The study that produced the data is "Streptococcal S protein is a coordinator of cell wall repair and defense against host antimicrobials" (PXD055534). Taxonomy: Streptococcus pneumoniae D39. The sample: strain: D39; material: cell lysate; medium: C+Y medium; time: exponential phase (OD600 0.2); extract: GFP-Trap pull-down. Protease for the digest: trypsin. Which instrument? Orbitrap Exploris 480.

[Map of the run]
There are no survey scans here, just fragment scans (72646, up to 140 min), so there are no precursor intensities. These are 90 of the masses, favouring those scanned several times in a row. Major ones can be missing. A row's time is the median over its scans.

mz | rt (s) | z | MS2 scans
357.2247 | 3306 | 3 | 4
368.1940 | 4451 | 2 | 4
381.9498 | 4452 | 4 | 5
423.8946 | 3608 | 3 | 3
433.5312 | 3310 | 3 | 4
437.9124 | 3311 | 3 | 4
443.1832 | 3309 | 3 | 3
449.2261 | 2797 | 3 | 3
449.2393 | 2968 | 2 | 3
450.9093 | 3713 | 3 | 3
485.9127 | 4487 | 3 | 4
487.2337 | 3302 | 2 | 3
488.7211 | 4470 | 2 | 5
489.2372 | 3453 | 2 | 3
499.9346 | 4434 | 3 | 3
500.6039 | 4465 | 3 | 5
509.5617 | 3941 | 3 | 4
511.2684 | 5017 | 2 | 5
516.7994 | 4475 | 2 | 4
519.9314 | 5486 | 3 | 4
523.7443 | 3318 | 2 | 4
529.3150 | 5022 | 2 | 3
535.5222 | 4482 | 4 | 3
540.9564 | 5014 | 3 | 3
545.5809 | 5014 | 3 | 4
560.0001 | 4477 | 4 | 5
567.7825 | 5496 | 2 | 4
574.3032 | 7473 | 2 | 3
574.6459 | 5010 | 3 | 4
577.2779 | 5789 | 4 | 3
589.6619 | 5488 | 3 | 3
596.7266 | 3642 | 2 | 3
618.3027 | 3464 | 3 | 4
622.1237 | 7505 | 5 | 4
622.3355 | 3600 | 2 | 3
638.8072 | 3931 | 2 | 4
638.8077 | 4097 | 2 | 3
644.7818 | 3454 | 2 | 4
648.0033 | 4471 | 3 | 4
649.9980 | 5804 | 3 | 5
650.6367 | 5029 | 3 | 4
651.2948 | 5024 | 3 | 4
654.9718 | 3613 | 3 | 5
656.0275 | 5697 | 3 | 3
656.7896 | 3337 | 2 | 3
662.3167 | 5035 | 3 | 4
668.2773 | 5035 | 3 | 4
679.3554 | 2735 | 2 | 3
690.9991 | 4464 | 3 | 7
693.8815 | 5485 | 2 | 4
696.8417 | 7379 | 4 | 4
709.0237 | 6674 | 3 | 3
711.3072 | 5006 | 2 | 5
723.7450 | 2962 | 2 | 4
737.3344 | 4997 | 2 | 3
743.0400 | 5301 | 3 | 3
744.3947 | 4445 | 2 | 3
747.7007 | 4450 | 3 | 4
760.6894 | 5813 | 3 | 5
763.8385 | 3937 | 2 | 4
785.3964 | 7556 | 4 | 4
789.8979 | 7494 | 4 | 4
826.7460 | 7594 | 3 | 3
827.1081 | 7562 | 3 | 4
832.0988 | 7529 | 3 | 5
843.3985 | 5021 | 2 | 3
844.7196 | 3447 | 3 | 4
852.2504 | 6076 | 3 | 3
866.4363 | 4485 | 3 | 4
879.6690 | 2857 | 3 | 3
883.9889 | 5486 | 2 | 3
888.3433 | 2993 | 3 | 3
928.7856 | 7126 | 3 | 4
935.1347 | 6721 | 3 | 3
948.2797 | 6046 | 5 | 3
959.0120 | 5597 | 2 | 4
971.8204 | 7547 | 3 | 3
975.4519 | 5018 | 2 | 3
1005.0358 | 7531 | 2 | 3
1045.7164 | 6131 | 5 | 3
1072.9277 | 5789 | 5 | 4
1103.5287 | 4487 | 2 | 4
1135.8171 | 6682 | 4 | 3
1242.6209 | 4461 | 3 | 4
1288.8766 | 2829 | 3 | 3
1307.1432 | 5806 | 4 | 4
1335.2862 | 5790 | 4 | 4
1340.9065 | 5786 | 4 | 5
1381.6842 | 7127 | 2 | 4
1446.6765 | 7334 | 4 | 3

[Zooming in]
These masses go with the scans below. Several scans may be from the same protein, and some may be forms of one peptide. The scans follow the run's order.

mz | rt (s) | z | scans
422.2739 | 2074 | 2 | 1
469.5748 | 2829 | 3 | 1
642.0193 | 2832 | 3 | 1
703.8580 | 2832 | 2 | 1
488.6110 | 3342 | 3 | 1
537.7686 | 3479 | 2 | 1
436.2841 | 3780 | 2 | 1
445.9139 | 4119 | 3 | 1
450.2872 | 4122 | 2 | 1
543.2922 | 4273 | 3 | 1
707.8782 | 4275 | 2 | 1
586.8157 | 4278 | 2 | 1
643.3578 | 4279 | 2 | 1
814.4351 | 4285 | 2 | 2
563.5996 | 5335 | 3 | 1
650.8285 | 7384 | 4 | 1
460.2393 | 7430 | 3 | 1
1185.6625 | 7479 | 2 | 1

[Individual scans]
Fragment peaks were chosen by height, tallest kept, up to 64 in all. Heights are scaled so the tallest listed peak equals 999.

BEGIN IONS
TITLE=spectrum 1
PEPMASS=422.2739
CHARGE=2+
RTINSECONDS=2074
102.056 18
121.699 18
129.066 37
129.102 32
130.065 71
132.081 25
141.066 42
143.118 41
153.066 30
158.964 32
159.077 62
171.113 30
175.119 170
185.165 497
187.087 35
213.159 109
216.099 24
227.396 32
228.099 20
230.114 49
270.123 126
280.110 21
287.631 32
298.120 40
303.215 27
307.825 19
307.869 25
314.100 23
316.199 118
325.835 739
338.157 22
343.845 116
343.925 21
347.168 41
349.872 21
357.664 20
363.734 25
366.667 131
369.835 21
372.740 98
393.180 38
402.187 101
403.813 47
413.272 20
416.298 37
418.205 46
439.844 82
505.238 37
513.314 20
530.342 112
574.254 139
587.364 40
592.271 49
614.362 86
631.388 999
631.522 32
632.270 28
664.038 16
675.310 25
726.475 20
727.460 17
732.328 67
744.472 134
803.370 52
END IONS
Peak labels: y1 +R at 175.119, y2 +K at 303.215, y3 +L at 416.298, y4 +N at 530.342, y5 +T at 631.388, y5 2+ at 316.199, y6 +I at 744.472, y6 2+ at 372.740, b2 +VI at 213.159, y4-NH3 at 513.314, y5-NH3 at 614.362, y6-H2O 2+ at 363.734, a2 at 185.165, prec-H2O 2+ at 413.272, TN internal at 216.099
Best match: VITNLKR
Est. probability: 50%
Next best: VLTNLKR (50%)
These differ only by I and L, which have the same mass.

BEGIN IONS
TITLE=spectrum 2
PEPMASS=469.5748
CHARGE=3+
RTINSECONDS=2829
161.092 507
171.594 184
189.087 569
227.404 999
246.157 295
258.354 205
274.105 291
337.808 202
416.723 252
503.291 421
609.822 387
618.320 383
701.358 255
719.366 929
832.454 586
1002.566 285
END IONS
Peak labels: y2 +AR at 246.157, y4 +KE at 503.291, y5 +D at 618.320, y6 +T at 719.366, y7 +L at 832.454, y7 2+ at 416.723, y9 +GL at 1002.566, y11 2+ +SE at 609.822, b2 +ST at 189.087, y6-H2O at 701.358, a2 at 161.092, SEG internal at 274.105
Best match: STSEGLLTDKEAR
Est. probability: 99%
Next best: none found

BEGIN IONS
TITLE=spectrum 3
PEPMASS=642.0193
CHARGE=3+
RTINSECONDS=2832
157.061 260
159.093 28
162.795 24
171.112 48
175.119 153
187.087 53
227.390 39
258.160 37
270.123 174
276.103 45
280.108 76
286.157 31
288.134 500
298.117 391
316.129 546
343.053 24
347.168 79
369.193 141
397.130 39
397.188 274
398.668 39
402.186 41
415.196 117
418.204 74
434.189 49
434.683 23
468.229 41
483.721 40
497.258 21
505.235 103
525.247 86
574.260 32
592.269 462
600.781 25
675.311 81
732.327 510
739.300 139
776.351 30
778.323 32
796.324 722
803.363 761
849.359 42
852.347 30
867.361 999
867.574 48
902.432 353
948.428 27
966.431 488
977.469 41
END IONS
Peak labels: none
Best match: no reliable match

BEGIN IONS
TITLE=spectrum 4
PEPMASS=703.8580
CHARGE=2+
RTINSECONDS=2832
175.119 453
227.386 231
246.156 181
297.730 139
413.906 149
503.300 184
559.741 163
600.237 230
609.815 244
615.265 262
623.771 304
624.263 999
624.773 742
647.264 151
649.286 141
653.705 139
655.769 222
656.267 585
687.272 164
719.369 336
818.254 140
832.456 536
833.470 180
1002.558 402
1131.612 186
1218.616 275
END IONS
Same neutral mass as scan 2, in a different charge state and at about the same time. The peaks in common include scan 2's y2, y4, y6, y7, y9 and y11 2+.
Peak labels: y1 +R at 175.119, y2 +A at 246.156, y4 +KE at 503.300, y6 +TD at 719.369, y7 +L at 832.456, y9 +GL at 1002.558, y10 +E at 1131.612, y11 +S at 1218.616, y11 2+ at 609.815
Best match: STSEGLLTDKEAR
Est. probability: 99%
Next best: none found

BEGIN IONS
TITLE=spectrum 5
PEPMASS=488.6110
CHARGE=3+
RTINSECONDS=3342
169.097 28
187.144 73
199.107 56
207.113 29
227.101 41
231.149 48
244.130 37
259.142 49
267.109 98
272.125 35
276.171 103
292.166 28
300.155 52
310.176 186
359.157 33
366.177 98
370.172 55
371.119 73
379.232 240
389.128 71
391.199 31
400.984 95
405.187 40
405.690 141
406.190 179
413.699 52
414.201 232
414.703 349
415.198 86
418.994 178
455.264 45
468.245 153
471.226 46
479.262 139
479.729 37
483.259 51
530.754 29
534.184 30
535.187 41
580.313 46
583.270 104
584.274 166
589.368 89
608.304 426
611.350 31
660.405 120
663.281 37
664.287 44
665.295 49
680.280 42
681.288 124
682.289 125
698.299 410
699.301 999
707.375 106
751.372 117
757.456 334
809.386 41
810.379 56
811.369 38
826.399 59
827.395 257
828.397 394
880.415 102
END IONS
Peak labels: y5 at 589.368, y6 +A at 660.405, y7 +P at 757.456, y7 2+ at 379.232, b2 +HE at 267.109, b3 +V at 366.177, b4 +L at 479.262, b5 +E at 608.304, b6 +V at 707.375, a5 at 580.313, PASN internal at 370.172, PASNI internal at 483.259, PASNIK internal at 611.350
Best match: HEVLEVPASNIKK
Est. probability: 99%
Next best: none found

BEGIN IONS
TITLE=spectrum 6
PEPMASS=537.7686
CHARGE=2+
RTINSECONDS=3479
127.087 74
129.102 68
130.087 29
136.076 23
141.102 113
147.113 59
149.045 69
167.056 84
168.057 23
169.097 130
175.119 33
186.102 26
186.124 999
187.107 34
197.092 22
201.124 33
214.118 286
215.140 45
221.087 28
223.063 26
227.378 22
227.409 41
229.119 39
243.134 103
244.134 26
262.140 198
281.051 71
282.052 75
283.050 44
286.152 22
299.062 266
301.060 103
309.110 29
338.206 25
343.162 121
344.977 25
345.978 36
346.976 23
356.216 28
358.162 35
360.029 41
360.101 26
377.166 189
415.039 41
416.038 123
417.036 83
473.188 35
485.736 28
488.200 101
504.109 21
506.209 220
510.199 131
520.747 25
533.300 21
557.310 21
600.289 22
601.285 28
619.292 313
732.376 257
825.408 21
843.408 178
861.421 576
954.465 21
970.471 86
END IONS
Peak labels: y1 +K at 147.113, y2 +D at 262.140, y3 +D at 377.166, y4 +E at 506.209, y5 +I at 619.292, y6 +I at 732.376, y7 +E at 861.421, b2 +NV at 214.118, b3 +E at 343.162, y1-H2O at 129.102, y1-NH3 at 130.087, y4-H2O at 488.200, y5-H2O at 601.285, y7-H2O at 843.408, b2-NH3 at 197.092, a2 at 186.124, VE-CO internal at 201.124, EI-CO internal at 215.140, VE internal at 229.119, EI internal at 243.134, EII-H2O internal at 338.206, EII internal at 356.216, IED internal at 358.162, EDD internal at 360.101, IEDD internal at 473.188
Best match: NVEIIEDDK
Est. probability: 99%
Next best: none found

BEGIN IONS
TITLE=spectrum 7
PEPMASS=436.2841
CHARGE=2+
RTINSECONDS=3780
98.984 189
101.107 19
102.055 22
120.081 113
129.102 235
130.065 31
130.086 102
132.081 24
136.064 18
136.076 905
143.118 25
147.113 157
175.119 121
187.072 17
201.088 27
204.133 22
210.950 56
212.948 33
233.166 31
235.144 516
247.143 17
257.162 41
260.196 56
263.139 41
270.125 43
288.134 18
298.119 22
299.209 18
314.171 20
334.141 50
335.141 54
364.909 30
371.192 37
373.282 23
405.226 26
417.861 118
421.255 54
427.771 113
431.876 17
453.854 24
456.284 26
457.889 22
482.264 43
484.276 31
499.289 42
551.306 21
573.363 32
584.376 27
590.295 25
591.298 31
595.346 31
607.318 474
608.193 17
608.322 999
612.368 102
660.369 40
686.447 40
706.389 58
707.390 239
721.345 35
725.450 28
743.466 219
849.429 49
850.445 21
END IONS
Peak labels: y1 +K at 147.113, y2 +L at 260.196, y3 +I at 373.282, y5 +AE at 573.363, y6 +I at 686.447, y7 +G at 743.466, b3 +KGI at 299.209, b5 +AE at 499.289, b6 +I at 612.368, b7 +L at 725.450, y1-H2O at 129.102, y1-NH3 at 130.086, b5-NH3 at 482.264, b6-NH3 at 595.346, a1 at 101.107, a6 at 584.376, prec-NH3 2+ at 427.771, imm. E at 102.055
Best match: KGIAEILK
Est. probability: 95%
Next best: none found

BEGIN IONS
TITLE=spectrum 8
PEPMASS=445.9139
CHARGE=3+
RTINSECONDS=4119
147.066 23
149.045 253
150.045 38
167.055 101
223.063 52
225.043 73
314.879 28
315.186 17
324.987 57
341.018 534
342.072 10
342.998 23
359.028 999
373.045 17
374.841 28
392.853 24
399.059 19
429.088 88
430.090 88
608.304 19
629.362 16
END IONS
Compared with scan 5, this peptide measures about 128.09 Da lighter. Shared peaks include scan 5's b5. Shifted by that mass, divided by the ion's charge: that scan's y7 to 629.362 (y6 here), y7 2+ to 315.186 (y6 2+ here).
Peak labels: y6 at 629.362, y6 2+ at 315.186, b5 at 608.304
Best match: HEVLEVPASNIK
Est. probability: 60%
Next best: none found

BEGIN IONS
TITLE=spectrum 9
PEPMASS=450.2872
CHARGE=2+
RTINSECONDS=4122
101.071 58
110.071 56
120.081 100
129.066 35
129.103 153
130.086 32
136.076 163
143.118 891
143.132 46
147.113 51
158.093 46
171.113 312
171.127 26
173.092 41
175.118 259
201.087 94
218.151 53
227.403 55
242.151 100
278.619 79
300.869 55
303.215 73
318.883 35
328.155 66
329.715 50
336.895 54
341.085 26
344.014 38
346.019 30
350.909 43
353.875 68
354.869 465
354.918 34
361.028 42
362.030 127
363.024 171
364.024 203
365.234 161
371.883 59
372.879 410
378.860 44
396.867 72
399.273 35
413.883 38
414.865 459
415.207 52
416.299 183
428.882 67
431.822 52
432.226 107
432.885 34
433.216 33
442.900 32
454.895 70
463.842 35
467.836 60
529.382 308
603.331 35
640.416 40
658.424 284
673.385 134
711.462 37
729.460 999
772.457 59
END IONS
Peak labels: y1 +R at 175.118, y2 +K at 303.215, y3 +L at 416.299, y4 +I at 529.382, y5 +E at 658.424, y5 2+ at 329.715, y6 +A at 729.460, y6 2+ at 365.234, b2 +GI at 171.113, b3 +A at 242.151, y1-NH3 at 158.093, y3-NH3 at 399.273, y5-H2O at 640.416, a2 at 143.118, AE-CO internal at 173.092, AE internal at 201.087
Best match: GIAEILKR
Est. probability: 99%
Next best: none found

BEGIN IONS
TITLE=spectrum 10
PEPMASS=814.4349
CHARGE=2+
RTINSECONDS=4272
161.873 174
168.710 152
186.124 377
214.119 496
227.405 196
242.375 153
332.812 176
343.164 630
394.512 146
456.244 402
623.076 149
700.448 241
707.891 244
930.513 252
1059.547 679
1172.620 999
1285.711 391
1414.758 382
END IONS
Relative to scan 6, this peptide measures about 553.33 Da heavier. Recurring here: that scan's b2 and b3. Moved by the same mass: scan 6's y1 to 700.448 (y6 here), y3 to 930.513 (y8 here), y4 to 1059.547 (y9 here), y5 to 1172.620 (y10 here), y6 to 1285.711 (y11 here).
Peak labels: y6 at 700.448, y8 +DD at 930.513, y9 +E at 1059.547, y10 +I at 1172.620, y11 +I at 1285.711, y12 +E at 1414.758, y12 2+ at 707.891, b2 +NV at 214.119, b3 +E at 343.164, b4 +I at 456.244, a2 at 186.124
Best match: NVEIIEDDKQGVIR
Est. probability: 90%
Next best: none found

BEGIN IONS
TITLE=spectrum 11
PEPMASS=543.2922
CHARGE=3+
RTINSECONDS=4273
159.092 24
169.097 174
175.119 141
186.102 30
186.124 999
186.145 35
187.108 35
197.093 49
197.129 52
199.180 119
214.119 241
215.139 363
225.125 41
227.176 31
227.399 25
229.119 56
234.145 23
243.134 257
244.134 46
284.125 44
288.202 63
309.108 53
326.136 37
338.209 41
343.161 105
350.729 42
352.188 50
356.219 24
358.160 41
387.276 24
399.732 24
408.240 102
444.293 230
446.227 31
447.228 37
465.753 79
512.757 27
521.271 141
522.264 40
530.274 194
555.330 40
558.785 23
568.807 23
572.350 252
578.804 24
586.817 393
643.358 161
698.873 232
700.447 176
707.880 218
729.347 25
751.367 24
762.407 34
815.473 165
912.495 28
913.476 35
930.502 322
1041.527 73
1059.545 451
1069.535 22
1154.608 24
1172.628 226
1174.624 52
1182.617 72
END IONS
The same neutral mass as scan 10, in a different charge state and at about the same time. Recurring here: that scan's b2, b3, y6, y8, y9, y10 and y12 2+.
Peak labels: y1 +R at 175.119, y2 +I at 288.202, y3 +V at 387.276, y4 +G at 444.293, y5 +Q at 572.350, y6 +K at 700.447, y6 2+ at 350.729, y7 +D at 815.473, y7 2+ at 408.240, y8 +D at 930.502, y8 2+ at 465.753, y9 +E at 1059.545, y9 2+ at 530.274, y10 +I at 1172.628, y10 2+ at 586.817, y11 2+ +I at 643.358, y12 2+ +E at 707.880, b2 +NV at 214.119, b3 +E at 343.161, y5-NH3 at 555.330, y8-H2O at 912.495, y8-NH3 at 913.476, y9-H2O at 1041.527, y9-H2O 2+ at 521.271, y10-H2O at 1154.608, y12-H2O 2+ at 698.873, b2-NH3 at 197.093, b3-NH3 at 326.136, a2 at 186.124, II-CO internal at 199.180, EI-CO internal at 215.139, EI-H2O internal at 225.125, II internal at 227.176, VE internal at 229.119, EI internal at 243.134, EII-H2O internal at 338.209, EII internal at 356.219, IED internal at 358.160
Best match: NVEIIEDDKQGVIR
Est. probability: 99%
Next best: none found

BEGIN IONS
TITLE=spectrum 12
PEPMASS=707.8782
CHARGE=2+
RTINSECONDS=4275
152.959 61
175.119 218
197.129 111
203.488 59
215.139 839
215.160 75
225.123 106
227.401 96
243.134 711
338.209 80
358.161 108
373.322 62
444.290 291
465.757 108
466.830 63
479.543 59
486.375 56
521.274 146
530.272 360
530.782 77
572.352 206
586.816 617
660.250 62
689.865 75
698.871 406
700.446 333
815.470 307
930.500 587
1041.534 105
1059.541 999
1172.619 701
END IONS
Compared with scan 11, this peptide measures about 213.11 Da lighter. The peaks in common include scan 11's y6, y7, y8, y8 2+, y9, y9 2+, y10 and y10 2+.
Peak labels: y1 +R at 175.119, y4 +GVI at 444.290, y5 +Q at 572.352, y6 +K at 700.446, y7 +D at 815.470, y8 +D at 930.500, y8 2+ at 465.757, y9 +E at 1059.541, y9 2+ at 530.272, y10 +I at 1172.619, y10 2+ at 586.816, b2 +EI at 243.134, y9-H2O at 1041.534, y9-H2O 2+ at 521.274, b2-H2O at 225.123, b3-H2O at 338.209, a2 at 215.139, prec-H2O 2+ at 698.871, IED internal at 358.161
Best match: EIIEDDKQGVIR
Est. probability: 99%
Next best: none found

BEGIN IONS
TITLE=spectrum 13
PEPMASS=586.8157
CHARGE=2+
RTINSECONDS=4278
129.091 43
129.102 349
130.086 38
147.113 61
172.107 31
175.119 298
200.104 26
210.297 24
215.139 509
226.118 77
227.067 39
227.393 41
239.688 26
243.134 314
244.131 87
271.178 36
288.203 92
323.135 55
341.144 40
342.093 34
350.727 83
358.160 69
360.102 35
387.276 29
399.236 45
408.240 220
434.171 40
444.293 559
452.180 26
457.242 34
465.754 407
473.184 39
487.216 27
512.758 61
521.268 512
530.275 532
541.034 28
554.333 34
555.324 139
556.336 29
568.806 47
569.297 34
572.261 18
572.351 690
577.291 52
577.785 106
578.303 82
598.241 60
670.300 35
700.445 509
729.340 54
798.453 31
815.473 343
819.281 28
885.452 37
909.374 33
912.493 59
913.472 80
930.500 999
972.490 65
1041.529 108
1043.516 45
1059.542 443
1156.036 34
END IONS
Relative to scan 12, the neutral mass is about 242.12 Da lighter. Shared peaks include that scan's y4, y5, y6, y7, y8, y8 2+, y9 and y9 2+.
Peak labels: y1 +R at 175.119, y2 +I at 288.203, y3 +V at 387.276, y4 +G at 444.293, y5 +Q at 572.351, y6 +K at 700.445, y6 2+ at 350.727, y7 +D at 815.473, y7 2+ at 408.240, y8 +D at 930.500, y8 2+ at 465.754, y9 +E at 1059.542, y9 2+ at 530.275, b2 +IE at 243.134, b3 +D at 358.160, b4 +D at 473.184, b6 +KQ at 729.340, y2-NH3 at 271.178, y5-NH3 at 555.324, y7-NH3 at 798.453, y7-H2O 2+ at 399.236, y8-H2O at 912.493, y8-NH3 at 913.472, y8-NH3 2+ at 457.242, y9-H2O at 1041.529, y9-H2O 2+ at 521.268, a2 at 215.139, prec-NH3 2+ at 578.303, DK internal at 244.131, EDD-H2O internal at 342.093, EDD internal at 360.102, DDKQ internal at 487.216
Best match: IEDDKQGVIR
Est. probability: 99%
Next best: none found

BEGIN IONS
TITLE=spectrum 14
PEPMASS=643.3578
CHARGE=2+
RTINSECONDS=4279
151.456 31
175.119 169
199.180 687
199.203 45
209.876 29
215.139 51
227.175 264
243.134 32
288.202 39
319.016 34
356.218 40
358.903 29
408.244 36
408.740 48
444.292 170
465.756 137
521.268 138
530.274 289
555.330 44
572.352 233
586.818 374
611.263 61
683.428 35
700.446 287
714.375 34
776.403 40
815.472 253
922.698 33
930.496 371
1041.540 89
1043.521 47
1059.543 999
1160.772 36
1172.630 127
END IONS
Relative to scan 13, the neutral mass is about 113.08 Da heavier. Shared peaks include scan 13's y5, y6, y7, y7 2+, y8, y8 2+, y9 and y9 2+. Shifted by that mass: scan 13's b2 to 356.218 (b3 here).
Peak labels: y1 +R at 175.119, y2 +I at 288.202, y4 +GV at 444.292, y5 +Q at 572.352, y6 +K at 700.446, y7 +D at 815.472, y7 2+ at 408.244, y8 +D at 930.496, y8 2+ at 465.756, y9 +E at 1059.543, y9 2+ at 530.274, y10 +I at 1172.630, y10 2+ at 586.818, b2 +II at 227.175, b3 +E at 356.218, b6 +DDK at 714.375, y5-NH3 at 555.330, y6-NH3 at 683.428, y9-H2O at 1041.540, y9-H2O 2+ at 521.268, a2 at 199.180, IE-CO internal at 215.139, IE internal at 243.134
Best match: IIEDDKQGVIR
Est. probability: 99%
Next best: none found

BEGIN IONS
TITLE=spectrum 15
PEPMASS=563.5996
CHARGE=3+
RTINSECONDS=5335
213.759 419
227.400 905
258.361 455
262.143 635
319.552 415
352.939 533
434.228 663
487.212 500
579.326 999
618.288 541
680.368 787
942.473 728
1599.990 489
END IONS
Peak labels: y4 at 579.326, y5 +T at 680.368, y7 +DF at 942.473, b4 at 487.212
Best match: DEKNPYDFTIQYR
Est. probability: 90%
Next best: none found

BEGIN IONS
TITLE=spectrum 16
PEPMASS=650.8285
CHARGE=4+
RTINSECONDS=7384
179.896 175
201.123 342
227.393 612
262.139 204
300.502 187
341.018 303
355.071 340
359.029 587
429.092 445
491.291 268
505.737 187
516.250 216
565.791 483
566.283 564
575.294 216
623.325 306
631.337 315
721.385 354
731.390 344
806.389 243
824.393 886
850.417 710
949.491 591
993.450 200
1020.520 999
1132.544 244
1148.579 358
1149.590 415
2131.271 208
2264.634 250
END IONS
Peak labels: y2 +DK at 262.139, y4 +TK at 491.291, y6 +TE at 721.385, y7 +E at 850.417, y8 +V at 949.491, y9 +A at 1020.520, y10 +Q at 1148.579, y11 2+ +I at 631.337, y13 2+ +SL at 731.390, b6 at 623.325, b8 +SN at 824.393, b9 2+ +W at 505.737, y10-H2O 2+ at 565.791, y10-NH3 2+ at 566.283, b8-H2O at 806.389, b9-NH3 at 993.450, SL internal at 201.123, WESL internal at 516.250, y10 M+1 at 1149.590
Best match: IGSHEVSNWESLIQAVETETKDK
Est. probability: 99%
Next best: none found

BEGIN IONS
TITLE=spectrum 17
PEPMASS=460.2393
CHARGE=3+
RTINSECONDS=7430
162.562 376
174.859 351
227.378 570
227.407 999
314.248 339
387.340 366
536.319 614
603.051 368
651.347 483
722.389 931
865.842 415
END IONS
Peak labels: y4 at 536.319, y5 +D at 651.347, y6 +A at 722.389
Best match: VMTDPIADFLTR
Est. probability: 90%
Next best: none found

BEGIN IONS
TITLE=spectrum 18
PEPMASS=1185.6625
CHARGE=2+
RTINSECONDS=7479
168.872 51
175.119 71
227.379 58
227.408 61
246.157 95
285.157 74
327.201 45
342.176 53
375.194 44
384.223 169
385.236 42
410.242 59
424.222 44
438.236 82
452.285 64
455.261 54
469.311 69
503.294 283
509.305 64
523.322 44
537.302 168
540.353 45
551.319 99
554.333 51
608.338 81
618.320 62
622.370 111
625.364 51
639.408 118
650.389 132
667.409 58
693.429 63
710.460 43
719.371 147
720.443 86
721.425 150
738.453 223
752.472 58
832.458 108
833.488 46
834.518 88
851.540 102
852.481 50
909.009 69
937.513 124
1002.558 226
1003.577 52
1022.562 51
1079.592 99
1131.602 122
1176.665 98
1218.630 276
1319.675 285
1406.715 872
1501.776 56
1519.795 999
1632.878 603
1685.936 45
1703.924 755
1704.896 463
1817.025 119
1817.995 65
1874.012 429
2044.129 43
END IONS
Against scan 2, this peptide measures about 963.61 Da heavier. The peaks in common include scan 2's y2, y4, y5, y6, y7 and y9.
Peak labels: y1 +R at 175.119, y2 +A at 246.157, y3 +E at 375.194, y4 +K at 503.294, y5 +D at 618.320, y6 +T at 719.371, y7 +L at 832.458, y9 +GL at 1002.558, y10 +E at 1131.602, y11 +S at 1218.630, y12 +T at 1319.675, y13 +S at 1406.715, y14 +L at 1519.795, y15 +I at 1632.878, y16 +A at 1703.924, y17 +I at 1817.025, y17 2+ at 909.009, y18 +G at 1874.012, y18 2+ at 937.513, y20 +GL at 2044.129, y20 2+ at 1022.562, y21 2+ +N at 1079.592, b3 +VLN at 327.201, b4 +G at 384.223, b6 +LG at 554.333, b7 +I at 667.409, b8 +A at 738.453, b9 +I at 851.540, y14-H2O at 1501.776, y16-H2O at 1685.936, b6-NH3 at 537.302, b7-NH3 at 650.389, b8-H2O at 720.443, b8-NH3 at 721.425, b9-NH3 at 834.518, a8 at 710.460, prec-H2O 2+ at 1176.665, LNG internal at 285.157, NGLG internal at 342.176
Best match: VLNGLGIAILSTSEGLLTDKEAR
Est. probability: 99%
Next best: none found

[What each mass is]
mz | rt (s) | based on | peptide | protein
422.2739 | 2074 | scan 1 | VITNLKR (I or L uncertain) | rpsH
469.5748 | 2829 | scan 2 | STSEGLLTDKEAR | rpsH
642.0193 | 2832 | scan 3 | not assigned | -
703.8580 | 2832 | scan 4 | STSEGLLTDKEAR | rpsH
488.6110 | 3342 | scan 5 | HEVLEVPASNIKK | rpsH
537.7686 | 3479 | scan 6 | NVEIIEDDK | rpsH
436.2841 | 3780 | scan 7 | KGIAEILK | rpsH
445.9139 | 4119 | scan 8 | HEVLEVPASNIK (uncertain) | rpsH, if the peptide is right
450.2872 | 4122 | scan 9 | GIAEILKR | rpsH
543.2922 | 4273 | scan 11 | NVEIIEDDKQGVIR | rpsH
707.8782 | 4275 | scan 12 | EIIEDDKQGVIR | rpsH
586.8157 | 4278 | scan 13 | IEDDKQGVIR | rpsH
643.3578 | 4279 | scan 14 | IIEDDKQGVIR | rpsH
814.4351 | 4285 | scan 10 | NVEIIEDDKQGVIR | rpsH
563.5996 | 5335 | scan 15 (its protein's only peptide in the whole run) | DEKNPYDFTIQYR | dhfR (rests on one peptide)
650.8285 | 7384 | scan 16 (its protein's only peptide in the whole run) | IGSHEVSNWESLIQAVETETKDK | SP_0263 (or a close relative) (rests on one peptide)
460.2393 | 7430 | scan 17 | VMTDPIADFLTR | rpsH
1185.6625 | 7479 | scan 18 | VLNGLGIAILSTSEGLLTDKEAR | rpsH

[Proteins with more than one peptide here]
- Scans 1, 2, 4, 5, 6, 7, 9, 10, 11, 12, 13, 14, 17 and 18: 12 peptides of Small ribosomal subunit protein uS8 (rpsH, Q04MM2). These scans cover residues 2-13, 22-42, 48-61, 73-79 and 97-119 of its 132 residues. Scan 8 may belong here too.